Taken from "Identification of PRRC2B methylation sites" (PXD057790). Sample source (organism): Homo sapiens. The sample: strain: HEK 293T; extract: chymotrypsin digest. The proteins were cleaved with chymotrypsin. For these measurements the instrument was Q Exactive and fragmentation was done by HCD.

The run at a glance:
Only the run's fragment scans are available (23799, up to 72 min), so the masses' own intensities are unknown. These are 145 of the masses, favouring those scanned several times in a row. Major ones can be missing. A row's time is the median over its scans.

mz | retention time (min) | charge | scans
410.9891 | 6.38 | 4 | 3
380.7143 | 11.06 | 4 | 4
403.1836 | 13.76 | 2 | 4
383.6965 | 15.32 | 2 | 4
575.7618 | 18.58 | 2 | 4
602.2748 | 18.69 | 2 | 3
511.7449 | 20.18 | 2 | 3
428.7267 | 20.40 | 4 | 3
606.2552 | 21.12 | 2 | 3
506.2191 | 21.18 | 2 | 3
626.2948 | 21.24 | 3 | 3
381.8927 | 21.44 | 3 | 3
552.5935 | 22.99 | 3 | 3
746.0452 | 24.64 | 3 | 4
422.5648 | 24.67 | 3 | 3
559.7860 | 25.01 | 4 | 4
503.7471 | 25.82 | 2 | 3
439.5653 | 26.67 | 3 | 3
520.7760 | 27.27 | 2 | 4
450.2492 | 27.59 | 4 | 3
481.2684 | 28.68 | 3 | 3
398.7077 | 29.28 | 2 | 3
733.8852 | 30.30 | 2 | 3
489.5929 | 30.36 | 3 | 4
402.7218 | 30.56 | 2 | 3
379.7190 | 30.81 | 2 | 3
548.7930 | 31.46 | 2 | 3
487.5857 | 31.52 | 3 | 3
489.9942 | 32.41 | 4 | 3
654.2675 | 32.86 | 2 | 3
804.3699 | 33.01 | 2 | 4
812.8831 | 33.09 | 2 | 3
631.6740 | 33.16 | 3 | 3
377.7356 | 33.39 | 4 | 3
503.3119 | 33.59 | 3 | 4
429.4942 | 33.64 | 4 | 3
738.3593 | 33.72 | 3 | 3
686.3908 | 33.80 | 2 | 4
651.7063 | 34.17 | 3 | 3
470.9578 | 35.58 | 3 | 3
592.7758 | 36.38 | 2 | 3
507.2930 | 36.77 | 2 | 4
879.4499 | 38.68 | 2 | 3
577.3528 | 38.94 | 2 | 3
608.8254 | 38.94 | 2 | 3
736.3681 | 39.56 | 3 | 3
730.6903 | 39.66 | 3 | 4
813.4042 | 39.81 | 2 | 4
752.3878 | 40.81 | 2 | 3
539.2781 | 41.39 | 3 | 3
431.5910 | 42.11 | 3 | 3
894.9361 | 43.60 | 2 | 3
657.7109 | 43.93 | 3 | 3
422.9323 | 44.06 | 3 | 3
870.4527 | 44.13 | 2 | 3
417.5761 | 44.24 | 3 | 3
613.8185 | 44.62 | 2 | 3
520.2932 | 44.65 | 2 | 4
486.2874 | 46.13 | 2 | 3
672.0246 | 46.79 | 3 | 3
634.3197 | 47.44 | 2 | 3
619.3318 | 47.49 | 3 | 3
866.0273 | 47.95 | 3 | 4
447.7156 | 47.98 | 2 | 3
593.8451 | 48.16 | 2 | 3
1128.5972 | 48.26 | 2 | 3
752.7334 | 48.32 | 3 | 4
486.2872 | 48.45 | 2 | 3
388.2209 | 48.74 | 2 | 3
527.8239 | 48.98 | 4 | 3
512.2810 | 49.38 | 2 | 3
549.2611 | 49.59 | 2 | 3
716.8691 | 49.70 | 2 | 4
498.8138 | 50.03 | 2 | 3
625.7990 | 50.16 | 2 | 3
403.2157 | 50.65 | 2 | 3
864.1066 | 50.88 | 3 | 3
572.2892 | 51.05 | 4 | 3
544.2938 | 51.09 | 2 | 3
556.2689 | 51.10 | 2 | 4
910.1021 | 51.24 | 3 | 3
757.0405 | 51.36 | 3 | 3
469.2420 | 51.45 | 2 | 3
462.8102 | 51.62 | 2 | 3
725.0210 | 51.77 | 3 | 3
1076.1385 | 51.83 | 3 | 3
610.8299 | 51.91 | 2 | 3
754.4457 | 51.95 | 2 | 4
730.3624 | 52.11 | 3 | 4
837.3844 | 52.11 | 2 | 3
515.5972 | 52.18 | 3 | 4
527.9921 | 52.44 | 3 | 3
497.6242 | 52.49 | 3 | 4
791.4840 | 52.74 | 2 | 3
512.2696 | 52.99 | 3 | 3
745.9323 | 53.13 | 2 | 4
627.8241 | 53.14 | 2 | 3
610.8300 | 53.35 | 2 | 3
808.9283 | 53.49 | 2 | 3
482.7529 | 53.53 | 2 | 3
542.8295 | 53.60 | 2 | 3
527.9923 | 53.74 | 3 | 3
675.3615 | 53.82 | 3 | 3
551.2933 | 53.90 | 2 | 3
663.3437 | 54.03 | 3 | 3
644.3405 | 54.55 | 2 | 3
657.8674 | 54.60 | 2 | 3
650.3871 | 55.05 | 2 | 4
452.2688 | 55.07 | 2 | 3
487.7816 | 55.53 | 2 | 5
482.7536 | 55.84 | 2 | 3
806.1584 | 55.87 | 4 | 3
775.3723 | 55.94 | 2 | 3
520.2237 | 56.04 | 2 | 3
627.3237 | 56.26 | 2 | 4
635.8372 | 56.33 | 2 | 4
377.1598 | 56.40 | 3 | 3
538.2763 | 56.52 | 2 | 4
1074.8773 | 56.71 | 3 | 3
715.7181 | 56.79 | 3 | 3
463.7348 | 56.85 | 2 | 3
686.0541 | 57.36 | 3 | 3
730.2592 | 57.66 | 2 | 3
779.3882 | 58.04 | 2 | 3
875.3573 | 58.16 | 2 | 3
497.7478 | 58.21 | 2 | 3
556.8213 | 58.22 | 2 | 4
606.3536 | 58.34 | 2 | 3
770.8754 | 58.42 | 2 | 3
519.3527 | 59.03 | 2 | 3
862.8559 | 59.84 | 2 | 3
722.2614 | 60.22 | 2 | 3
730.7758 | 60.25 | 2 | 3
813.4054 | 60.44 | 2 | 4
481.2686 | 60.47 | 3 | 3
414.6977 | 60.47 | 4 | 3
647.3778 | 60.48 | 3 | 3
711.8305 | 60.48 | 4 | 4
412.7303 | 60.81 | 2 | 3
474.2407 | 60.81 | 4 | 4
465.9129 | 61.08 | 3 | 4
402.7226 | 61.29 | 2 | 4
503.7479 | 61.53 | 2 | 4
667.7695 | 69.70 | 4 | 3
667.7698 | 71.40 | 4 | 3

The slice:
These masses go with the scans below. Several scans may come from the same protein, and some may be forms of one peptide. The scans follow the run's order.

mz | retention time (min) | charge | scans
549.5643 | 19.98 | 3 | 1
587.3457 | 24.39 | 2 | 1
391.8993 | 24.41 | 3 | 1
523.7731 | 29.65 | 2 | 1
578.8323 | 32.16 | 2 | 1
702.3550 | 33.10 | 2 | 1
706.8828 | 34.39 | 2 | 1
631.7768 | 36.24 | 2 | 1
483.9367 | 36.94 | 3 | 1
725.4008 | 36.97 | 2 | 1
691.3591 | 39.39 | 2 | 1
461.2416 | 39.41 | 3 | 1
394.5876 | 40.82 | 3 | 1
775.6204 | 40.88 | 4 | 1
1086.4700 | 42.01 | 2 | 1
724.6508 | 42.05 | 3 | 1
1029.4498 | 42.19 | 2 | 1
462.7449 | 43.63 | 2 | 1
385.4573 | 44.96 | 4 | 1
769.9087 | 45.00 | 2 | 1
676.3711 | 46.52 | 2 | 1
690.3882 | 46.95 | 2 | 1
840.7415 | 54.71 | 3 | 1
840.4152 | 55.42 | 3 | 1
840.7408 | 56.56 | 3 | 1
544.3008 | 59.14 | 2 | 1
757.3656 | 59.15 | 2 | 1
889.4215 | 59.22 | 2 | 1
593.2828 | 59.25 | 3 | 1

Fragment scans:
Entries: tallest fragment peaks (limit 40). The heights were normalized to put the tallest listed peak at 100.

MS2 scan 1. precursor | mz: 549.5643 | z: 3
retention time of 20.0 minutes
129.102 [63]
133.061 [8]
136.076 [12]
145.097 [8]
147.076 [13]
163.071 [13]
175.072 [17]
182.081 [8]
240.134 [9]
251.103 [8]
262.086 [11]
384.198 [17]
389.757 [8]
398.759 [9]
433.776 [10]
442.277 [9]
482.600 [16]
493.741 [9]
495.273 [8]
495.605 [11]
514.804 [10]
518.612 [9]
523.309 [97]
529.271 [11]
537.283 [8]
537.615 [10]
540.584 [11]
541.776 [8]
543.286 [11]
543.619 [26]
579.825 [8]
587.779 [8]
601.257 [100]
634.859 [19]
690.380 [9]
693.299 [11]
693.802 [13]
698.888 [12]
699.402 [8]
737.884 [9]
Fragment assignments: none made
Plausible peptides: no reliable match

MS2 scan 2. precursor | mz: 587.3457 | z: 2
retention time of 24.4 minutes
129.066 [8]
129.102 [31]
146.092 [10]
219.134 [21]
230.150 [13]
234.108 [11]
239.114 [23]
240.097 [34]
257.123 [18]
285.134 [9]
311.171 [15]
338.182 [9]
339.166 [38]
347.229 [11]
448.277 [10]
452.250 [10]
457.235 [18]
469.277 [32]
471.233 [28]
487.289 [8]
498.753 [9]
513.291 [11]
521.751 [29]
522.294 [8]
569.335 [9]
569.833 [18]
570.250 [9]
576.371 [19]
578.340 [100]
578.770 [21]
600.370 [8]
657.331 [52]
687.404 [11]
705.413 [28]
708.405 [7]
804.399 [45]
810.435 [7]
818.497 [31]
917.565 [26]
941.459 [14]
Fragment assignments: 219.134 -> y2 | 347.229 -> y3 | 448.277 -> y4 | 576.371 -> y5 | 705.413 -> y6 | 818.497 -> y7 | 917.565 -> y8 | 257.123 -> b2 | 469.277 -> b4 | 687.404 -> y6-H2O | 239.114 -> b2-H2O | 240.097 -> b2-NH3 | 338.182 -> b3-H2O | 339.166 -> b3-NH3 | 452.250 -> b4-NH3 | 708.405 -> b6-H2O | 810.435 -> b7-NH3 | 578.340 -> precursor-H2O^2 | 230.150 -> internal KT | 487.289 -> internal EKTK
Plausible peptides:
- QQVIEKTKSL [99%]
Protein: Eukaryotic translation initiation factor 3 subunit E (EIF3E, P60228)

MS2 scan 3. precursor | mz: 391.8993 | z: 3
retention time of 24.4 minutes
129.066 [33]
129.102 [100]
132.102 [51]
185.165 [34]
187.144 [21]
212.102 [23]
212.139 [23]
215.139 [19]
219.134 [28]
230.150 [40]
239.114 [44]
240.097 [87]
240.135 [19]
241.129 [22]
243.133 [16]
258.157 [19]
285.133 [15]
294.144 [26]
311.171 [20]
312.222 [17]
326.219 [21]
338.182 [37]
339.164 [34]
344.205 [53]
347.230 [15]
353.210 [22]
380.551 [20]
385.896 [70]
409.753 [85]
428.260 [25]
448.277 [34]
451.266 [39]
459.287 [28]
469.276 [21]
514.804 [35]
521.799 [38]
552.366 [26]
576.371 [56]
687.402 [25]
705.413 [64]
The same neutral mass as scan 2, at another charge and at about the same time. The peaks in common include that scan's b4, y2, y3, y4, y5 and y6.
Fragment assignments: 132.102 -> y1 | 219.134 -> y2 | 347.230 -> y3 | 448.277 -> y4 | 576.371 -> y5 | 705.413 -> y6 | 353.210 -> y6^2 | 409.753 -> y7^2 | 459.287 -> y8^2 | 469.276 -> b4 | 521.799 -> b9^2 | 687.402 -> y6-H2O | 344.205 -> y6-H2O^2 | 514.804 -> y9-NH3^2 | 239.114 -> b2-H2O | 240.097 -> b2-NH3 | 338.182 -> b3-H2O | 339.164 -> b3-NH3 | 451.266 -> b4-H2O | 385.896 -> precursor-H2O^3 | 212.139 -> internal KT-H2O | 215.139 -> internal IE-CO | 230.150 -> internal KT | 243.133 -> internal IE
Plausible peptides:
- QQVIEKTKSL [99%]
Protein: Eukaryotic translation initiation factor 3 subunit E (EIF3E, P60228)

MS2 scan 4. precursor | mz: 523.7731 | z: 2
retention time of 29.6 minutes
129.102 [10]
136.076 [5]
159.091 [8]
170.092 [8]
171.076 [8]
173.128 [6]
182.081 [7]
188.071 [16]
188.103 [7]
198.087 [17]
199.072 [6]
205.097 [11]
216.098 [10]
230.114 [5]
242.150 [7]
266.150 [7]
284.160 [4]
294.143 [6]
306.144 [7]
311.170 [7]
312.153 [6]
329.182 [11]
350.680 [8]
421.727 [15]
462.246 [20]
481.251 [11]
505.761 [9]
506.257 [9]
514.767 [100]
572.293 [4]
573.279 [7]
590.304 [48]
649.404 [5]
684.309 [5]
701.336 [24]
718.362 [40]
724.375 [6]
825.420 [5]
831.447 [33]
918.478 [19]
Fragment assignments: 205.097 -> y1 | 306.144 -> y2 | 462.246 -> y3 | 590.304 -> y4 | 718.362 -> y5 | 831.447 -> y6 | 918.478 -> y7 | 216.098 -> b2 | 329.182 -> b3 | 421.727 -> b7^2 | 572.293 -> y4-H2O | 573.279 -> y4-NH3 | 701.336 -> y5-NH3 | 350.680 -> y5-H2O^2 | 198.087 -> b2-H2O | 199.072 -> b2-NH3 | 311.170 -> b3-H2O | 312.153 -> b3-NH3 | 724.375 -> b6-NH3 | 825.420 -> b7-NH3 | 188.103 -> a2 | 514.767 -> precursor-H2O^2 | 242.150 -> internal LQ | 159.091 -> immonium W
Plausible peptides:
- QSLQQRTW [99%]
Protein: Eukaryotic translation initiation factor 3 subunit E (EIF3E, P60228)

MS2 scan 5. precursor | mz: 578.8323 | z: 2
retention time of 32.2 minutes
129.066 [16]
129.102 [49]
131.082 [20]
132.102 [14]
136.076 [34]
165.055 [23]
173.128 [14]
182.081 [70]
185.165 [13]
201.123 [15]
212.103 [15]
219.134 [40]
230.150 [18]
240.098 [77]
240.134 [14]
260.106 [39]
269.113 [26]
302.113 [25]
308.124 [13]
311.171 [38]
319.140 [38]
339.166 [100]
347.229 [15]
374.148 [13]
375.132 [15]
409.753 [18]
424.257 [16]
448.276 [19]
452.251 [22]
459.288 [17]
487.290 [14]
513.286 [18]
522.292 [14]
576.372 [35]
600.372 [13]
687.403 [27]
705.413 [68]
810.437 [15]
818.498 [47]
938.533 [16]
Relative to scan 3, this peptide measures about 17.03 Da lighter. Recurring here: scan 3's y1, y2, y3, y4, y5, y6, y7^2 and y8^2. Shifted by that mass, divided by the ion's charge: that scan's b4 to 452.251, b9^2 to 513.286.
Fragment assignments: 132.102 -> y1 | 219.134 -> y2 | 347.229 -> y3 | 448.276 -> y4 | 576.372 -> y5 | 705.413 -> y6 | 818.498 -> y7 | 409.753 -> y7^2 | 459.288 -> y8^2 | 240.098 -> b2 | 339.166 -> b3 | 452.251 -> b4 | 810.437 -> b7 | 938.533 -> b8 | 513.286 -> b9^2 | 201.123 -> y2-H2O | 687.403 -> y6-H2O | 212.103 -> a2 | 311.171 -> a3 | 424.257 -> a4 | 230.150 -> internal KT | 487.290 -> internal EKTK
Plausible peptides:
- (pyro)-QQVIEKTKSL [99%]
Protein: Eukaryotic translation initiation factor 3 subunit E (EIF3E, P60228)

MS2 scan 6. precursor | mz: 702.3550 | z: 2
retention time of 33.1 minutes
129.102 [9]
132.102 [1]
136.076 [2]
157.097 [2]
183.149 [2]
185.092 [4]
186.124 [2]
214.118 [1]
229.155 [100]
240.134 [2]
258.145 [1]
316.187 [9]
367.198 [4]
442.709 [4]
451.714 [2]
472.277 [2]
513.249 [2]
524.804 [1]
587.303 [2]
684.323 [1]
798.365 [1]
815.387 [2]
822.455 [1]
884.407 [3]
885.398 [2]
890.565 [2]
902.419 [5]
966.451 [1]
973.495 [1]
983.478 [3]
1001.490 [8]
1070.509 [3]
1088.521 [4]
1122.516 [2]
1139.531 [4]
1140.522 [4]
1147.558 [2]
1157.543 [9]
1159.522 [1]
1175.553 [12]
Fragment assignments: 132.102 -> y1 | 229.155 -> y2 | 316.187 -> y3 | 258.145 -> b2 | 472.277 -> b4 | 587.303 -> b5 | 815.387 -> b7 | 902.419 -> b8 | 451.714 -> b8^2 | 1001.490 -> b9 | 1088.521 -> b10 | 1175.553 -> b11 | 240.134 -> b2-H2O | 684.323 -> b6-NH3 | 798.365 -> b7-NH3 | 884.407 -> b8-H2O | 885.398 -> b8-NH3 | 442.709 -> b8-H2O^2 | 983.478 -> b9-H2O | 1070.509 -> b10-H2O | 1157.543 -> b11-H2O | 973.495 -> a9 | 1147.558 -> a11 | 157.097 -> internal SP-CO | 185.092 -> internal SP
Plausible peptides:
- KETIDNNSVSSPL [99%]
Protein: Eukaryotic translation initiation factor 3 subunit E (EIF3E, P60228)

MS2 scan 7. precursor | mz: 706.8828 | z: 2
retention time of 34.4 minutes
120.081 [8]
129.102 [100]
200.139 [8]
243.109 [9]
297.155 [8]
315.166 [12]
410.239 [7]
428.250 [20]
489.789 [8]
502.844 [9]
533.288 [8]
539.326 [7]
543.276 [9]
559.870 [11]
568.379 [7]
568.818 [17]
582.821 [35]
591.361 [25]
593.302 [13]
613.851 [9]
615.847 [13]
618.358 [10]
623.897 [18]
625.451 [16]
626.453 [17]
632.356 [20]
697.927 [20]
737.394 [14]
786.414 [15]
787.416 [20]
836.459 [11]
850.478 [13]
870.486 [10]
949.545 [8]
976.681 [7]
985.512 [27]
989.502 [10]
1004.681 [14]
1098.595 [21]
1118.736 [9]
Fragment assignments: 870.486 -> y8 | 985.512 -> y9 | 1098.595 -> y10 | 613.851 -> y11^2 | 315.166 -> b3 | 428.250 -> b4 | 543.276 -> b5 | 533.288 -> b10^2 | 582.821 -> b11^2 | 632.356 -> b12^2 | 297.155 -> b3-H2O | 410.239 -> b4-H2O
Plausible peptides:
- DAKIDSKLGHVVM [99%]
Protein: Eukaryotic translation initiation factor 3 subunit E (EIF3E, P60228)

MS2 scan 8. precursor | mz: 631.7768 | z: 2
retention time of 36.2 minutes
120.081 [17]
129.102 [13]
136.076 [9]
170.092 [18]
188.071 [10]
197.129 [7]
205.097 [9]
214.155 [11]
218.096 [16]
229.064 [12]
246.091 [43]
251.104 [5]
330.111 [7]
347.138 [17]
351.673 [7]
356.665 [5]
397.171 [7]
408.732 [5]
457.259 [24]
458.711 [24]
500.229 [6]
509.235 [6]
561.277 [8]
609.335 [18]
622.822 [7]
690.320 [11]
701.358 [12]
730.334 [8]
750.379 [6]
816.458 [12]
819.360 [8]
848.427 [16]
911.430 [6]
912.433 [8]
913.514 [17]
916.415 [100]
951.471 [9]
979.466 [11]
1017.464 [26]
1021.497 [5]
Fragment assignments: 205.097 -> y1 | 561.277 -> y4 | 690.320 -> y5 | 819.360 -> y6 | 916.415 -> y7 | 458.711 -> y7^2 | 1017.464 -> y8 | 509.235 -> y8^2 | 246.091 -> b2 | 347.138 -> b3 | 500.229 -> y8-H2O^2 | 229.064 -> b2-NH3 | 330.111 -> b3-NH3 | 218.096 -> a2
Plausible peptides:
- NMTPEEAERW [99%]
Protein: Eukaryotic translation initiation factor 3 subunit E (EIF3E, P60228)

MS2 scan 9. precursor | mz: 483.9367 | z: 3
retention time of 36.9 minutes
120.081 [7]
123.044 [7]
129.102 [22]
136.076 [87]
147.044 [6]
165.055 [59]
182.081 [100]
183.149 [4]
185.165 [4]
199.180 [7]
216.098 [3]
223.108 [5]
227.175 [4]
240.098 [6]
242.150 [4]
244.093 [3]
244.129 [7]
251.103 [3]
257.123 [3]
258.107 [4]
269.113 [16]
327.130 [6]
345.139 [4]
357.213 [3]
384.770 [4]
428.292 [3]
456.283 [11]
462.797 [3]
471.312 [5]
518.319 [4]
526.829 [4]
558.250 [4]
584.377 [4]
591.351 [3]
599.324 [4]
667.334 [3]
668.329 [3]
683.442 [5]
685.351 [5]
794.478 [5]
Fragment assignments: 182.081 -> y1 | 269.113 -> y2 | 244.129 -> b2 | 357.213 -> b3 | 456.283 -> b4 | 584.377 -> b5 | 683.442 -> b6 | 462.797 -> b8^2 | 526.829 -> b9^2 | 591.351 -> b10^2 | 251.103 -> y2-H2O | 518.319 -> b9-NH3^2 | 240.098 -> internal QE-H2O | 242.150 -> internal IQ | 257.123 -> internal QQ | 258.107 -> internal QE | 327.130 -> internal QES-H2O | 345.139 -> internal QES | 136.076 -> immonium Y
Plausible peptides:
- KDLVKVIQQESY [99%]
Protein: Eukaryotic translation initiation factor 3 subunit E (EIF3E, P60228)

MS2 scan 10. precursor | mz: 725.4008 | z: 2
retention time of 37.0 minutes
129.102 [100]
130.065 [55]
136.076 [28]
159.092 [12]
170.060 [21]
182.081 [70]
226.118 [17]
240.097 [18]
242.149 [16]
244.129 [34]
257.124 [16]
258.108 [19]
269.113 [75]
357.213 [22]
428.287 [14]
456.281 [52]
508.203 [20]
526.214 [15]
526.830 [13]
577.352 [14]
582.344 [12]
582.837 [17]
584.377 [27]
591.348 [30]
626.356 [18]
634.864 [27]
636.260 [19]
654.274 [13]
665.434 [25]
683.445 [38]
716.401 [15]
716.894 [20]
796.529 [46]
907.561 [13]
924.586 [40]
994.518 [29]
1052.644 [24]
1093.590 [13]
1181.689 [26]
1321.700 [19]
The same neutral mass as scan 9, at another charge and at about the same time. Shared peaks include scan 9's b3, b4, b5, b6, b9^2, b10^2, y1 and y2.
Fragment assignments: 182.081 -> y1 | 269.113 -> y2 | 526.214 -> y4 | 654.274 -> y5 | 994.518 -> y8 | 1093.590 -> y9 | 1321.700 -> y11 | 244.129 -> b2 | 357.213 -> b3 | 456.281 -> b4 | 584.377 -> b5 | 683.445 -> b6 | 796.529 -> b7 | 924.586 -> b8 | 1052.644 -> b9 | 526.830 -> b9^2 | 1181.689 -> b10 | 591.348 -> b10^2 | 634.864 -> b11^2 | 508.203 -> y4-H2O | 636.260 -> y5-H2O | 226.118 -> b2-H2O | 665.434 -> b6-H2O | 907.561 -> b8-NH3 | 582.344 -> b10-H2O^2 | 582.837 -> b10-NH3^2 | 626.356 -> b11-NH3^2 | 428.287 -> a4 | 716.401 -> precursor-H2O^2 | 716.894 -> precursor-NH3^2 | 240.097 -> internal QE-H2O | 242.149 -> internal IQ | 257.124 -> internal QQ | 258.108 -> internal QE | 136.076 -> immonium Y
Plausible peptides:
- KDLVKVIQQESY [99%]
Protein: Eukaryotic translation initiation factor 3 subunit E (EIF3E, P60228)

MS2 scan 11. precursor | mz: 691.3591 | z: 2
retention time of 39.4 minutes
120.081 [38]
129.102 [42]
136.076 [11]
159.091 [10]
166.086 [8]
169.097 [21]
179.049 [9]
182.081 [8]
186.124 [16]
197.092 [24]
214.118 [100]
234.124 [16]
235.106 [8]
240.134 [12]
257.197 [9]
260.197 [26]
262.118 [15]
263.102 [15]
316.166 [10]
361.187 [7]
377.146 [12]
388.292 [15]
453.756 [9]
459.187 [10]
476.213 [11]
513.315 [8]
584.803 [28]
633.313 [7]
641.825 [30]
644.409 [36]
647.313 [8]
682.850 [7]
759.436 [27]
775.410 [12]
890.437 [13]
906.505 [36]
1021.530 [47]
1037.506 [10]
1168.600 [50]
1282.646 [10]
Fragment assignments: 260.197 -> y2 | 388.292 -> y3 | 644.409 -> y6 | 759.436 -> y7 | 906.505 -> y8 | 453.756 -> y8^2 | 1021.530 -> y9 | 1168.600 -> y10 | 584.803 -> y10^2 | 1282.646 -> y11 | 641.825 -> y11^2 | 214.118 -> b2 | 361.187 -> b3 | 476.213 -> b4 | 633.313 -> y11-NH3^2 | 197.092 -> b2-NH3 | 459.187 -> b4-NH3 | 186.124 -> a2 | 682.850 -> precursor-NH3^2 | 234.124 -> internal NF-CO | 235.106 -> internal FD-CO | 257.197 -> internal KK | 262.118 -> internal NF | 263.102 -> internal FD | 377.146 -> internal NFD | 120.081 -> immonium F
Plausible peptides:
- VNFDFDGAQKKL [99%]
Protein: Eukaryotic translation initiation factor 3 subunit E (EIF3E, P60228)

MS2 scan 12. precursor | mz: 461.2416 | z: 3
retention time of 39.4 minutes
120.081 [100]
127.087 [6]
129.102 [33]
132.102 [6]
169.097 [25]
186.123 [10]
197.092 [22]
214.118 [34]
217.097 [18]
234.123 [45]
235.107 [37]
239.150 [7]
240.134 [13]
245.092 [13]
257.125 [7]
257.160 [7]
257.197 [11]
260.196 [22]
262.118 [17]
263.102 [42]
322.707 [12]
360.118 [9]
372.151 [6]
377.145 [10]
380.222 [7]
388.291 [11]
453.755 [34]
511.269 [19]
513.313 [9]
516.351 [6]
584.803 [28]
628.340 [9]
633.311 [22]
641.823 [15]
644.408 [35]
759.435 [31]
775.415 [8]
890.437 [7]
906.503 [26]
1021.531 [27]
Same neutral mass as scan 11, at another charge and at about the same time. The peaks in common include scan 11's y3, y6, y7, y8, y8^2, y9, y10^2 and y11^2.
Fragment assignments: 132.102 -> y1 | 260.196 -> y2 | 388.291 -> y3 | 516.351 -> y4 | 644.408 -> y6 | 322.707 -> y6^2 | 759.435 -> y7 | 380.222 -> y7^2 | 906.503 -> y8 | 453.755 -> y8^2 | 1021.531 -> y9 | 511.269 -> y9^2 | 584.803 -> y10^2 | 641.823 -> y11^2 | 214.118 -> b2 | 633.311 -> y11-NH3^2 | 197.092 -> b2-NH3 | 186.123 -> a2 | 234.123 -> internal NF-CO | 235.107 -> internal FD-CO | 257.125 -> internal GAQ | 257.160 -> internal QK | 257.197 -> internal KK | 262.118 -> internal NF | 263.102 -> internal FD | 372.151 -> internal DGAQ | 377.145 -> internal NFD | 120.081 -> immonium F
Plausible peptides:
- VNFDFDGAQKKL [99%]
Protein: Eukaryotic translation initiation factor 3 subunit E (EIF3E, P60228)

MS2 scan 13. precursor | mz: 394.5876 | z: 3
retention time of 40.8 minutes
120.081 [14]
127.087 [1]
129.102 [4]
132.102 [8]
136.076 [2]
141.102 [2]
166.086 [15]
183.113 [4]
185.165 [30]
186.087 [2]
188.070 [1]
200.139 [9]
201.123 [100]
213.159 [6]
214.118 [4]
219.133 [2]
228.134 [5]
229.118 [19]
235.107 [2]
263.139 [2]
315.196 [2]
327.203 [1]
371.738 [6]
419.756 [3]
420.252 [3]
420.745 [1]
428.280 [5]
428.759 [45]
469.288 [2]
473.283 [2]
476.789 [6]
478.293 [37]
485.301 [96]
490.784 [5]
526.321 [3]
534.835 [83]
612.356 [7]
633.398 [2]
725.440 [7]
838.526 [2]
Fragment assignments: 132.102 -> y1 | 473.283 -> y4 | 315.196 -> y5^2 | 371.738 -> y6^2 | 428.280 -> y7^2 | 485.301 -> y8^2 | 534.835 -> y9^2 | 213.159 -> b2 | 327.203 -> b3 | 612.356 -> y5-NH3 | 725.440 -> y6-NH3 | 838.526 -> y7-NH3 | 476.789 -> y8-NH3^2 | 526.321 -> y9-NH3^2 | 185.165 -> a2 | 186.087 -> internal NA | 200.139 -> internal NL-CO | 214.118 -> internal VN | 228.134 -> internal NL
Plausible peptides:
- IVNLIRNARL [99%]
Protein: Eukaryotic translation initiation factor 3 subunit E (EIF3E, P60228)

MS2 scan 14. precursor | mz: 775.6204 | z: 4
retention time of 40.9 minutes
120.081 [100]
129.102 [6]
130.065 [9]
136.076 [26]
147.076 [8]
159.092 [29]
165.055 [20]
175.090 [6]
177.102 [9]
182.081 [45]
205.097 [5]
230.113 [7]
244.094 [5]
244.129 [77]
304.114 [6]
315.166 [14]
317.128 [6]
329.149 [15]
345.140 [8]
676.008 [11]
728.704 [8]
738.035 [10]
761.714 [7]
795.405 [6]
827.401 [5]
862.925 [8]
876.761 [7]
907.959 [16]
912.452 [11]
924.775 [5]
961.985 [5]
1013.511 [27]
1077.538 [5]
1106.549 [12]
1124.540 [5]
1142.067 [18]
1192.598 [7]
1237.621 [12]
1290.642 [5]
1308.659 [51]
Fragment assignments: 182.081 -> y1 | 329.149 -> y2 | 317.128 -> b3 | 907.959 -> b16^2 | 1013.511 -> b18^2 | 676.008 -> b18^3 | 1106.549 -> b19^2 | 738.035 -> b19^3 | 1142.067 -> b20^2 | 761.714 -> b20^3 | 1192.598 -> b21^2 | 795.405 -> b21^3 | 175.090 -> a2 | 177.102 -> internal GF-CO | 205.097 -> internal GF | 230.113 -> internal TQ | 244.094 -> internal QD | 345.140 -> internal TQD | 120.081 -> immonium F | 136.076 -> immonium Y | 159.092 -> immonium W
Plausible peptides:
- AMNIEKKLNQNSRSEAPNWATQDSGFY [90%]
Protein: Eukaryotic translation initiation factor 3 subunit E (EIF3E, P60228)

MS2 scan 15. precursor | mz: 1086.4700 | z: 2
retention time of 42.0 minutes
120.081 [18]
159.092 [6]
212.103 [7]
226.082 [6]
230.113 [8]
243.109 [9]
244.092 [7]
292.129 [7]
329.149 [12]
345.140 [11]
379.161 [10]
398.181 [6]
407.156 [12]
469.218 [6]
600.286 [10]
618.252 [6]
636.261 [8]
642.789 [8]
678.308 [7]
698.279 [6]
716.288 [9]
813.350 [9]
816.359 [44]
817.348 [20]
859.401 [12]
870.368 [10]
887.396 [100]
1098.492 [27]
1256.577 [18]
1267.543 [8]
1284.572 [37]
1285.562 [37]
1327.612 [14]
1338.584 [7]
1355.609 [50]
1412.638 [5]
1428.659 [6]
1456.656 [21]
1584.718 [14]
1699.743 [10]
Compared with scan 14, this peptide measures about 927.53 Da lighter. Recurring here: that scan's y2. Shifted by that mass, divided by the ion's charge: scan 14's b19^2 to 642.789 (b11^2 here), b20^2 to 678.308 (b12^2 here).
Fragment assignments: 329.149 -> y2 | 716.288 -> y6 | 243.109 -> b2 | 600.286 -> b5 | 816.359 -> b7 | 887.396 -> b8 | 1098.492 -> b10 | 1284.572 -> b11 | 642.789 -> b11^2 | 1355.609 -> b12 | 678.308 -> b12^2 | 1456.656 -> b13 | 1584.718 -> b14 | 1699.743 -> b15 | 698.279 -> y6-H2O | 226.082 -> b2-NH3 | 870.368 -> b8-NH3 | 1267.543 -> b11-NH3 | 1338.584 -> b12-NH3 | 859.401 -> a8 | 1256.577 -> a11 | 1327.612 -> a12 | 1428.659 -> a13 | 212.103 -> internal PN | 230.113 -> internal TQ | 244.092 -> internal QD | 292.129 -> internal SGF | 345.140 -> internal TQD | 398.181 -> internal PNW | 407.156 -> internal DSGF | 469.218 -> internal APNW | 120.081 -> immonium F | 159.092 -> immonium W
Plausible peptides:
- NQNSRSEAPNWATQDSGFY [99%]
Protein: Eukaryotic translation initiation factor 3 subunit E (EIF3E, P60228)

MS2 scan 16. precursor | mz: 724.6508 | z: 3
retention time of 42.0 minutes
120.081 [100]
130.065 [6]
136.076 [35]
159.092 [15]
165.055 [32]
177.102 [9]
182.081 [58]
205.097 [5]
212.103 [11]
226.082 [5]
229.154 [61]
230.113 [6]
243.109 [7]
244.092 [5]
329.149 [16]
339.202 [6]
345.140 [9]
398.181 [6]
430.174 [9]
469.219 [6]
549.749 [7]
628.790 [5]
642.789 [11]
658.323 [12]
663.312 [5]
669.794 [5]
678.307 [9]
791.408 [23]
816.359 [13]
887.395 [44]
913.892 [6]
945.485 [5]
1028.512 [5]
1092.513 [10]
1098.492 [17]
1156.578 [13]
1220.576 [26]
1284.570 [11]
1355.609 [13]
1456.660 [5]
Same neutral mass as scan 15, at another charge and at about the same time. The peaks in common include that scan's b8, b10, b11, b11^2, b12, b12^2, b13 and y2.
Fragment assignments: 182.081 -> y1 | 329.149 -> y2 | 243.109 -> b2 | 816.359 -> b7 | 887.395 -> b8 | 1098.492 -> b10 | 549.749 -> b10^2 | 1284.570 -> b11 | 642.789 -> b11^2 | 1355.609 -> b12 | 678.307 -> b12^2 | 1456.660 -> b13 | 226.082 -> b2-NH3 | 669.794 -> b12-NH3^2 | 913.892 -> b17-NH3^2 | 177.102 -> internal GF-CO | 205.097 -> internal GF | 212.103 -> internal PN | 230.113 -> internal TQ | 244.092 -> internal QD | 345.140 -> internal TQD | 398.181 -> internal PNW | 469.219 -> internal APNW | 120.081 -> immonium F | 136.076 -> immonium Y | 159.092 -> immonium W
Plausible peptides:
- NQNSRSEAPNWATQDSGFY [99%]
Protein: Eukaryotic translation initiation factor 3 subunit E (EIF3E, P60228)

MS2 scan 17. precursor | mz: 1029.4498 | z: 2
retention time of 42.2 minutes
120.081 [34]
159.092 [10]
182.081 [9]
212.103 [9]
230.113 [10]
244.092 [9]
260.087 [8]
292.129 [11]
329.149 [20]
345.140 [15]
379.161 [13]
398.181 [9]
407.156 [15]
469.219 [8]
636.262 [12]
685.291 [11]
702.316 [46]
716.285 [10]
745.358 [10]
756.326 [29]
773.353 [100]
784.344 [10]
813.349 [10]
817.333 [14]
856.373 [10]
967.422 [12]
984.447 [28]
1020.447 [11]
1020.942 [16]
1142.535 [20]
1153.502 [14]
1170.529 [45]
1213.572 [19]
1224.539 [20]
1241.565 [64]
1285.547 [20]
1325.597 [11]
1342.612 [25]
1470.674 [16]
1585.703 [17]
Against scan 15, the neutral mass is about 114.04 Da lighter. The peaks in common include that scan's y2 and y6. Moved by the same mass: scan 15's b7 to 702.316 (b6 here), b8 to 773.353 (b7 here), b10 to 984.447 (b9 here), b11 to 1170.529 (b10 here), b12 to 1241.565 (b11 here).
Fragment assignments: 182.081 -> y1 | 329.149 -> y2 | 716.285 -> y6 | 817.333 -> y7 | 1285.547 -> y11 | 702.316 -> b6 | 773.353 -> b7 | 984.447 -> b9 | 1170.529 -> b10 | 1241.565 -> b11 | 1342.612 -> b12 | 1470.674 -> b13 | 1585.703 -> b14 | 469.219 -> b4-NH3 | 685.291 -> b6-NH3 | 756.326 -> b7-NH3 | 967.422 -> b9-NH3 | 1153.502 -> b10-NH3 | 1224.539 -> b11-NH3 | 1325.597 -> b12-NH3 | 784.344 -> b14-H2O^2 | 856.373 -> b16-H2O^2 | 745.358 -> a7 | 1142.535 -> a10 | 1213.572 -> a11 | 1020.447 -> precursor-H2O^2 | 1020.942 -> precursor-NH3^2 | 212.103 -> internal PN | 230.113 -> internal TQ | 244.092 -> internal QD | 260.087 -> internal DSG | 292.129 -> internal SGF | 345.140 -> internal TQD | 398.181 -> internal PNW | 407.156 -> internal DSGF | 120.081 -> immonium F | 159.092 -> immonium W
Plausible peptides:
- QNSRSEAPNWATQDSGFY [99%]
Protein: Eukaryotic translation initiation factor 3 subunit E (EIF3E, P60228)

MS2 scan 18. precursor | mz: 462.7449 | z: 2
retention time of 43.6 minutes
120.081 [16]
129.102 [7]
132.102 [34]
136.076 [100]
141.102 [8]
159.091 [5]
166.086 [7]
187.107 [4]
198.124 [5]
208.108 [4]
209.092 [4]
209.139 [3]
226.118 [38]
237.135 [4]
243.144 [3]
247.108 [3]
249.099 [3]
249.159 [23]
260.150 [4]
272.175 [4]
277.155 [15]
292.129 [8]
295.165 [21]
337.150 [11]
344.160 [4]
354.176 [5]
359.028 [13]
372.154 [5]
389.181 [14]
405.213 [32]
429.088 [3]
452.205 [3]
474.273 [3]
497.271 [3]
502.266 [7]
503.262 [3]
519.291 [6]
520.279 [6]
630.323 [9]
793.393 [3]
Fragment assignments: 132.102 -> y1 | 295.165 -> y2 | 520.279 -> y4 | 277.155 -> b2 | 405.213 -> b3 | 502.266 -> b4 | 630.323 -> b5 | 793.393 -> b6 | 249.159 -> a2 | 474.273 -> a4 | 198.124 -> internal QP-CO | 226.118 -> internal QP | 292.129 -> internal YQ | 354.176 -> internal QPQ | 389.181 -> internal YQP | 136.076 -> immonium Y
Plausible peptides:
- LYQPQYL [99%]
Protein: Eukaryotic translation initiation factor 3 subunit E (EIF3E, P60228)

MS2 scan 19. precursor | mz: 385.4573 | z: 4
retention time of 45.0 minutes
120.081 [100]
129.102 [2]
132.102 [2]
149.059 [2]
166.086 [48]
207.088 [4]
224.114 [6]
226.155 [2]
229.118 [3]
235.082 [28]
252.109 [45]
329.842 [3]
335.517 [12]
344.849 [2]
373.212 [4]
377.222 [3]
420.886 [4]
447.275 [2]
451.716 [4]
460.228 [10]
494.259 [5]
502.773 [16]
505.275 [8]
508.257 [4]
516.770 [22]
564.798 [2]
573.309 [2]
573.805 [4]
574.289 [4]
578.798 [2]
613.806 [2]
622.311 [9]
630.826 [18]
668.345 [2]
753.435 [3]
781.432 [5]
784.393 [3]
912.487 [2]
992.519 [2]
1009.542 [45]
Fragment assignments: 166.086 -> y1 | 252.109 -> b2 | 460.228 -> b8^2 | 516.770 -> b9^2 | 344.849 -> b9^3 | 573.309 -> b10^2 | 630.826 -> b11^2 | 420.886 -> b11^3 | 235.082 -> b2-NH3 | 451.716 -> b8-NH3^2 | 508.257 -> b9-NH3^2 | 564.798 -> b10-NH3^2 | 622.311 -> b11-NH3^2 | 224.114 -> a2 | 226.155 -> internal PK | 229.118 -> internal ID | 668.345 -> internal PKGRDN | 120.081 -> immonium F
Plausible peptides:
- NHPKGRDNIIDLF [99%]
Protein: Eukaryotic translation initiation factor 3 subunit E (EIF3E, P60228)

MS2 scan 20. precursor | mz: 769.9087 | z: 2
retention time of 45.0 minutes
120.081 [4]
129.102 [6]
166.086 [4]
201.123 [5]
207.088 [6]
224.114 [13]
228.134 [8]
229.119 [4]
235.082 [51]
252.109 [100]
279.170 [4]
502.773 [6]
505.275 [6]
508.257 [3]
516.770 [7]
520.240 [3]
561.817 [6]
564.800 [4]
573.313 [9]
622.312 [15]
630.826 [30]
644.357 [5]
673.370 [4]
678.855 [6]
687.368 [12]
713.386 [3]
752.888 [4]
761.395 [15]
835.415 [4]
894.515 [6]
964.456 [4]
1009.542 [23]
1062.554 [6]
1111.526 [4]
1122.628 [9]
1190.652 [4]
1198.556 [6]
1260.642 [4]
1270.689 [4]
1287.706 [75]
The same neutral mass as scan 19, at another charge and at about the same time. Recurring here: that scan's b2, b9^2, b10^2, b11^2 and y1.
Fragment assignments: 166.086 -> y1 | 279.170 -> y2 | 1062.554 -> y9 | 1190.652 -> y10 | 1287.706 -> y11 | 644.357 -> y11^2 | 252.109 -> b2 | 516.770 -> b9^2 | 573.313 -> b10^2 | 1260.642 -> b11 | 630.826 -> b11^2 | 687.368 -> b12^2 | 1270.689 -> y11-NH3 | 235.082 -> b2-NH3 | 508.257 -> b9-NH3^2 | 564.800 -> b10-NH3^2 | 622.312 -> b11-NH3^2 | 678.855 -> b12-NH3^2 | 224.114 -> a2 | 761.395 -> precursor-NH3^2 | 201.123 -> internal ID-CO | 228.134 -> internal NI | 229.119 -> internal ID | 120.081 -> immonium F
Plausible peptides:
- NHPKGRDNIIDLF [99%]
Protein: Eukaryotic translation initiation factor 3 subunit E (EIF3E, P60228)

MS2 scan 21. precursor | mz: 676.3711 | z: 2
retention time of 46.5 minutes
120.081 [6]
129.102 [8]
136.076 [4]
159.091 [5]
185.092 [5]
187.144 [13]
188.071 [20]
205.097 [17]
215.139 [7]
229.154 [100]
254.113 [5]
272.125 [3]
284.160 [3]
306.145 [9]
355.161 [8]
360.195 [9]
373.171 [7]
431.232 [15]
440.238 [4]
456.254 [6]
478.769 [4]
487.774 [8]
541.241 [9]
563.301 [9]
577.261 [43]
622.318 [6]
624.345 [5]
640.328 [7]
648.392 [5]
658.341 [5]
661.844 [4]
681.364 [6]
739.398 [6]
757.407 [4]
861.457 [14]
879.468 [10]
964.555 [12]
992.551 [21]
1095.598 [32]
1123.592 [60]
Fragment assignments: 229.154 -> y2 | 360.195 -> y3 | 456.254 -> b4 | 624.345 -> b6 | 681.364 -> b7 | 879.468 -> b9 | 440.238 -> b9^2 | 992.551 -> b10 | 1123.592 -> b11 | 861.457 -> b9-H2O | 431.232 -> b9-H2O^2 | 487.774 -> b10-H2O^2 | 964.555 -> a10 | 1095.598 -> a11 | 187.144 -> internal TI-CO | 215.139 -> internal TI
Plausible peptides:
- RTPTPAGPTIMPL [99%]
Protein: KH domain-containing RNA-binding protein QKI (QKI, Q96PU8)

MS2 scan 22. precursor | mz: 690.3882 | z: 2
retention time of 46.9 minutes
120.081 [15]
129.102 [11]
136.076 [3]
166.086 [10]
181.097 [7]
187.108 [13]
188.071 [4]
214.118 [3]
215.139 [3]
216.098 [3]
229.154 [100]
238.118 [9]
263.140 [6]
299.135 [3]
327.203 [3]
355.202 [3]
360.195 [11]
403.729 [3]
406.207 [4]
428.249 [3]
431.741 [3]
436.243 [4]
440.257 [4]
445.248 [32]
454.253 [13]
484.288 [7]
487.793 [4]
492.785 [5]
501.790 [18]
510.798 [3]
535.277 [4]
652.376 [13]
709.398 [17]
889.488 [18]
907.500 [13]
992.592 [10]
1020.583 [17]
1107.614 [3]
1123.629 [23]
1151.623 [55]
Compared with scan 21, this peptide measures about 28.03 Da heavier. Shared peaks include that scan's y2 and y3. Moved by the same mass, divided by the ion's charge: that scan's b4 to 484.288, b6 to 652.376, b7 to 709.398, b9 to 907.500, b9^2 to 454.253.
Fragment assignments: 229.154 -> y2 | 360.195 -> y3 | 484.288 -> b4 | 652.376 -> b6 | 709.398 -> b7 | 355.202 -> b7^2 | 403.729 -> b8^2 | 907.500 -> b9 | 454.253 -> b9^2 | 1020.583 -> b10 | 510.798 -> b10^2 | 1151.623 -> b11 | 889.488 -> b9-H2O | 445.248 -> b9-H2O^2 | 501.790 -> b10-H2O^2 | 992.592 -> a10 | 1123.629 -> a11 | 215.139 -> internal TI
Plausible peptides:
- R(me2)TPTPAGPTIMPL [85%]
Protein: KH domain-containing RNA-binding protein QKI (QKI, Q96PU8)

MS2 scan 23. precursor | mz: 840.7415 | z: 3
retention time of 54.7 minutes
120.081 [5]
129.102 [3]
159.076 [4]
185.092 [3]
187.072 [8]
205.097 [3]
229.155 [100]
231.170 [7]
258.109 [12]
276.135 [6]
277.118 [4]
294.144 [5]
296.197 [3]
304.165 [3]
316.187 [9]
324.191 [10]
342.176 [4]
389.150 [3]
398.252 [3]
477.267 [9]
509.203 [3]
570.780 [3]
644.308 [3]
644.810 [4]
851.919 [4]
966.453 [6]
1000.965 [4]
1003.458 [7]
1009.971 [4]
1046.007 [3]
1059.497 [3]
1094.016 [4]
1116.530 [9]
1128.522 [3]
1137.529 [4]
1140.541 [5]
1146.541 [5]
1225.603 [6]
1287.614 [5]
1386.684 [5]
Compared with scan 6, this peptide measures about 1116.51 Da heavier. Shared peaks include scan 6's y2 and y3. Shifted by that mass, divided by the ion's charge: scan 6's b8^2 to 1009.971 (b18^2 here).
Fragment assignments: 229.155 -> y2 | 316.187 -> y3 | 187.072 -> b2 | 258.109 -> b3 | 389.150 -> b4 | 1003.458 -> b9 | 1116.530 -> b10 | 851.919 -> b15^2 | 966.453 -> b17^2 | 1009.971 -> b18^2 | 1059.497 -> b19^2 | 1146.541 -> b21^2 | 1386.684 -> y13-H2O | 1000.965 -> b18-H2O^2 | 1094.016 -> b20-H2O^2 | 1137.529 -> b21-H2O^2 | 159.076 -> a2 | 185.092 -> internal SP
Plausible peptides:
- DAAMEDLTRLKETIDNN(deam)SVSSPL [50%]
- DAAMEDLTRLKETIDN(deam)NSVSSPL [50%]
Protein: Eukaryotic translation initiation factor 3 subunit E (EIF3E, P60228)

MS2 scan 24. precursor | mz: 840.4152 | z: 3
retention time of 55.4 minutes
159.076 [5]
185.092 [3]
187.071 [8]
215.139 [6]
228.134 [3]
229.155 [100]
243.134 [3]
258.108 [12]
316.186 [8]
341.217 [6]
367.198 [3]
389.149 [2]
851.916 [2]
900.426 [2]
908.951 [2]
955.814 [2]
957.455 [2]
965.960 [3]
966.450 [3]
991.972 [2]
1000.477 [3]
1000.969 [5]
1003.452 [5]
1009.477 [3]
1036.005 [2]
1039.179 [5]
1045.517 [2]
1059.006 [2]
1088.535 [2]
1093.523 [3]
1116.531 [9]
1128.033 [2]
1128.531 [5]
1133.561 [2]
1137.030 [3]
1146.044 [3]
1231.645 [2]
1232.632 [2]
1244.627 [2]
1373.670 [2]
Against scan 6, this peptide measures about 1115.53 Da heavier. The peaks in common include that scan's y2 and y3. Shifted by that mass, divided by the ion's charge: scan 6's b2 to 1373.670 (b12 here), b8^2 to 1009.477 (b18^2 here).
Fragment assignments: 229.155 -> y2 | 316.186 -> y3 | 1045.517 -> y10 | 187.071 -> b2 | 258.108 -> b3 | 389.149 -> b4 | 1003.452 -> b9 | 1116.531 -> b10 | 1244.627 -> b11 | 1373.670 -> b12 | 851.916 -> b15^2 | 965.960 -> b17^2 | 1009.477 -> b18^2 | 1059.006 -> b19^2 | 1146.044 -> b21^2 | 900.426 -> b16-NH3^2 | 957.455 -> b17-NH3^2 | 1000.477 -> b18-H2O^2 | 1000.969 -> b18-NH3^2 | 1093.523 -> b20-H2O^2 | 1137.030 -> b21-H2O^2 | 159.076 -> a2 | 1088.535 -> a10 | 185.092 -> internal SP | 215.139 -> internal LT
Plausible peptides:
- DAAMEDLTRLKETIDNNSVSSPL [99%]
Protein: Eukaryotic translation initiation factor 3 subunit E (EIF3E, P60228)

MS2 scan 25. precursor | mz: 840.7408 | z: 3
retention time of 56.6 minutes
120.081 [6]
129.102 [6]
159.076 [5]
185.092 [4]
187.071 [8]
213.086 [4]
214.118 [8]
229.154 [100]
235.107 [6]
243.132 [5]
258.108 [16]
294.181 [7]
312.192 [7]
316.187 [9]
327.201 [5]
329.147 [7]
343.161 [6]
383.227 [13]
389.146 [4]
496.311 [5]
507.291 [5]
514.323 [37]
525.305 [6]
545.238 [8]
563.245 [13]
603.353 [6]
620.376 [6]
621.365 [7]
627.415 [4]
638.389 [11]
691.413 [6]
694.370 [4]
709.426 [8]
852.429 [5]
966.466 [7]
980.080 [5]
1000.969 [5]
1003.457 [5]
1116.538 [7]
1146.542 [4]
Fragment assignments: 229.154 -> y2 | 316.187 -> y3 | 187.071 -> b2 | 258.108 -> b3 | 389.146 -> b4 | 1003.457 -> b9 | 1116.538 -> b10 | 966.466 -> b17^2 | 1146.542 -> b21^2 | 1000.969 -> b18-H2O^2 | 159.076 -> a2 | 185.092 -> internal SP | 343.161 -> internal IDN
Plausible peptides:
- DAAMEDLTRLKETIDNN(deam)SVSSPL [50%]
- DAAMEDLTRLKETIDN(deam)NSVSSPL [40%]
Protein: Eukaryotic translation initiation factor 3 subunit E (EIF3E, P60228)

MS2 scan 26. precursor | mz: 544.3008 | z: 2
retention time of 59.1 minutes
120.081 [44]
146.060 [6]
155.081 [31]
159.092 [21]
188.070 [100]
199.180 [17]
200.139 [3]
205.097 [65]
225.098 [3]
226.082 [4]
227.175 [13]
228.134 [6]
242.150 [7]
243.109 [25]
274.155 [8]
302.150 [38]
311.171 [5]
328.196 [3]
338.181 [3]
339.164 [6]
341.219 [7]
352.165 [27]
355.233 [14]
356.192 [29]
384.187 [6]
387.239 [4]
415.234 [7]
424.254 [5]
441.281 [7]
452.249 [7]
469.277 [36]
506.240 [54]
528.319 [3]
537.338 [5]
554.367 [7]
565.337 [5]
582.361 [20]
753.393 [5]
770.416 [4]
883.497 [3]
Fragment assignments: 205.097 -> y1 | 352.165 -> y2 | 506.240 -> y4 | 227.175 -> b2 | 355.233 -> b3 | 469.277 -> b4 | 582.361 -> b5 | 883.497 -> b8 | 452.249 -> b4-NH3 | 565.337 -> b5-NH3 | 199.180 -> a2 | 441.281 -> a4 | 554.367 -> a5 | 155.081 -> internal PG | 200.139 -> internal NI-CO | 228.134 -> internal NI | 242.150 -> internal IQ | 243.109 -> internal QN | 302.150 -> internal PGF | 356.192 -> internal IQN | 415.234 -> internal IPGF | 120.081 -> immonium F | 159.092 -> immonium W
Plausible peptides:
- IIQNIPGFW [50%]
- LIQNIPGFW [50%]
Protein: Testis-specific Y-encoded-like protein 4 (TSPYL4, Q9UJ04) (or a close relative)

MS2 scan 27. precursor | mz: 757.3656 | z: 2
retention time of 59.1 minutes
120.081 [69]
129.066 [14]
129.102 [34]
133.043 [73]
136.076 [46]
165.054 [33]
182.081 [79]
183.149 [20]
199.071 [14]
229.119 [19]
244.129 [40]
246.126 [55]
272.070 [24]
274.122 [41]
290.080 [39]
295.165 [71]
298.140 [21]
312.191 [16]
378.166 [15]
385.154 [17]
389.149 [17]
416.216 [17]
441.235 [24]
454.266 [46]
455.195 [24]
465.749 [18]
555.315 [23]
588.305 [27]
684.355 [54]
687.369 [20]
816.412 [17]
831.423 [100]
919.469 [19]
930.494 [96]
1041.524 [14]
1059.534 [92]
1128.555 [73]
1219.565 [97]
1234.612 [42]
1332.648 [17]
Fragment assignments: 182.081 -> y1 | 295.165 -> y2 | 455.195 -> y3 | 244.129 -> b2 | 454.266 -> b4 | 555.315 -> b5 | 684.355 -> b6 | 831.423 -> b7 | 416.216 -> b7^2 | 930.494 -> b8 | 465.749 -> b8^2 | 1059.534 -> b9 | 1219.565 -> b10 | 1332.648 -> b11 | 1041.524 -> b9-H2O | 229.119 -> internal VE | 246.126 -> internal C(cam)L-CO | 272.070 -> internal EC(cam)-H2O | 274.122 -> internal C(cam)L | 290.080 -> internal EC(cam) | 312.191 -> internal PIT | 378.166 -> internal TEF | 389.149 -> internal VEC(cam) | 441.235 -> internal PITE | 588.305 -> internal PITEF | 687.369 -> internal PITEFV | 120.081 -> immonium F | 133.043 -> immonium C(cam) | 136.076 -> immonium Y
Plausible peptides:
- KDPITEFVEC(cam)LY [99%]
Protein: Eukaryotic translation initiation factor 3 subunit E (EIF3E, P60228)

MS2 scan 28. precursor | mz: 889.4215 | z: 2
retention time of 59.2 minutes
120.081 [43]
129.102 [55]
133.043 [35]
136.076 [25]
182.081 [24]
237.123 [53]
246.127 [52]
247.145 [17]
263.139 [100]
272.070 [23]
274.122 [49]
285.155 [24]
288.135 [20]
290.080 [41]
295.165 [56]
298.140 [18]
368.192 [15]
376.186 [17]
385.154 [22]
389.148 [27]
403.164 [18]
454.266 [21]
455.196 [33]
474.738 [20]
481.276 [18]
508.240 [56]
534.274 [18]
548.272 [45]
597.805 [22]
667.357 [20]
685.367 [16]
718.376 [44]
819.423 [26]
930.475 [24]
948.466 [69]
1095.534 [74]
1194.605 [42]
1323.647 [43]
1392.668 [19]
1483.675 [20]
Compared with scan 27, the neutral mass is about 264.11 Da heavier. Recurring here: that scan's y1, y2 and y3. Moved by the same mass: scan 27's b2 to 508.240 (b4 here), b4 to 718.376 (b6 here), b5 to 819.423 (b7 here), b6 to 948.466 (b8 here), b7 to 1095.534 (b9 here).
Fragment assignments: 182.081 -> y1 | 295.165 -> y2 | 455.196 -> y3 | 508.240 -> b4 | 718.376 -> b6 | 819.423 -> b7 | 948.466 -> b8 | 474.738 -> b8^2 | 1095.534 -> b9 | 548.272 -> b9^2 | 1194.605 -> b10 | 597.805 -> b10^2 | 1323.647 -> b11 | 1483.675 -> b12 | 376.186 -> b3-NH3 | 237.123 -> a2 | 246.127 -> internal C(cam)L-CO | 247.145 -> internal FV | 272.070 -> internal EC(cam)-H2O | 274.122 -> internal C(cam)L | 290.080 -> internal EC(cam) | 385.154 -> internal EC(cam)L-H2O | 389.148 -> internal VEC(cam) | 403.164 -> internal EC(cam)L | 454.266 -> internal KDPI | 120.081 -> immonium F | 133.043 -> immonium C(cam) | 136.076 -> immonium Y
Plausible peptides:
- TYKDPITEFVEC(cam)LY [99%]
Protein: Eukaryotic translation initiation factor 3 subunit E (EIF3E, P60228)

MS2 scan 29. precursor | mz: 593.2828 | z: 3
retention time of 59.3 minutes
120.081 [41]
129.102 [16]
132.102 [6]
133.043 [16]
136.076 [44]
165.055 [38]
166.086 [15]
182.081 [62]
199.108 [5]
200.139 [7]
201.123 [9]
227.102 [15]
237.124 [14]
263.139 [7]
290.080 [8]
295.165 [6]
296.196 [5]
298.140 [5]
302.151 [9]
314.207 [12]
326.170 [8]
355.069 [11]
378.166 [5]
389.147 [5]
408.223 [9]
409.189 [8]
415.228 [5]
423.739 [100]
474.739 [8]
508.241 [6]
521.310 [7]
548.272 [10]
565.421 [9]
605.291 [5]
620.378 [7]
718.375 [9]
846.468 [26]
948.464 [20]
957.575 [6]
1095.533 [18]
The same neutral mass as scan 28, at another charge and at about the same time. Recurring here: scan 28's b4, b6, b8, b8^2, b9, b9^2, y1 and y2.
Fragment assignments: 182.081 -> y1 | 295.165 -> y2 | 508.241 -> b4 | 605.291 -> b5 | 718.375 -> b6 | 948.464 -> b8 | 474.739 -> b8^2 | 1095.533 -> b9 | 548.272 -> b9^2 | 237.124 -> a2 | 326.170 -> internal DPI | 378.166 -> internal TEF | 389.147 -> internal VEC(cam) | 120.081 -> immonium F | 133.043 -> immonium C(cam) | 136.076 -> immonium Y
Plausible peptides:
- TYKDPITEFVEC(cam)LY [99%]
Protein: Eukaryotic translation initiation factor 3 subunit E (EIF3E, P60228)

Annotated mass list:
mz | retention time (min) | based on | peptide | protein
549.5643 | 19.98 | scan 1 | unlabelled | -
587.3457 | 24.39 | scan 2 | QQVIEKTKSL | EIF3E
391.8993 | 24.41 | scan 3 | QQVIEKTKSL | EIF3E
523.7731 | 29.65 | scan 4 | QSLQQRTW | EIF3E
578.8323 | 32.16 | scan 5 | (pyro)-QQVIEKTKSL | EIF3E
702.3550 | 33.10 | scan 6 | KETIDNNSVSSPL | EIF3E
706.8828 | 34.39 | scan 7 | DAKIDSKLGHVVM | EIF3E
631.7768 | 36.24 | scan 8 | NMTPEEAERW | EIF3E
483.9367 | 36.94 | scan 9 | KDLVKVIQQESY | EIF3E
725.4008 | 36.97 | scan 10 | KDLVKVIQQESY | EIF3E
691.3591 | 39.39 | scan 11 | VNFDFDGAQKKL | EIF3E
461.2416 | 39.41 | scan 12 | VNFDFDGAQKKL | EIF3E
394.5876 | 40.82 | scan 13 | IVNLIRNARL | EIF3E
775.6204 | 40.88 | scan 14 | AMNIEKKLNQNSRSEAPNWATQDSGFY | EIF3E
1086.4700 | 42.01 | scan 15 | NQNSRSEAPNWATQDSGFY | EIF3E
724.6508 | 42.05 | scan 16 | NQNSRSEAPNWATQDSGFY | EIF3E
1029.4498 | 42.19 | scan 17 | QNSRSEAPNWATQDSGFY | EIF3E
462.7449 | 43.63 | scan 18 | LYQPQYL | EIF3E
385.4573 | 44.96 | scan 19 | NHPKGRDNIIDLF | EIF3E
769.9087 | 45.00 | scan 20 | NHPKGRDNIIDLF | EIF3E
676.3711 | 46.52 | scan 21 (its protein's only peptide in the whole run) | RTPTPAGPTIMPL | QKI (rests on one peptide)
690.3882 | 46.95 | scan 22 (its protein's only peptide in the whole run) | R(me2)TPTPAGPTIMPL | QKI (rests on one peptide)
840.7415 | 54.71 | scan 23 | DAAMEDLTRLKETIDNN(deam)SVSSPL (site uncertain) | EIF3E
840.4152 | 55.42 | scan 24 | DAAMEDLTRLKETIDNNSVSSPL | EIF3E
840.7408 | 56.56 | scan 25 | DAAMEDLTRLKETIDNN(deam)SVSSPL (uncertain) | EIF3E
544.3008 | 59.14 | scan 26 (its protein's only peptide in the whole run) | IIQNIPGFW (I or L uncertain) | TSPYL4 (or a close relative) (rests on one peptide)
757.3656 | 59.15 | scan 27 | KDPITEFVEC(cam)LY | EIF3E
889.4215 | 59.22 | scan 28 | TYKDPITEFVEC(cam)LY | EIF3E
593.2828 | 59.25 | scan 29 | TYKDPITEFVEC(cam)LY | EIF3E

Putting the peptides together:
- Scans 2, 3, 4, 5, 6, 7, 8, 9, 10, 11, 12, 13, 14, 15, 16, 17, 18, 19, 20, 23, 24, 25, 27, 28 and 29: 16 peptides of Eukaryotic translation initiation factor 3 subunit E (EIF3E, P60228). These scans cover residues 183-213, 224-243, 275-312, 361-393, 402-411 and 419-445 of its 445 residues.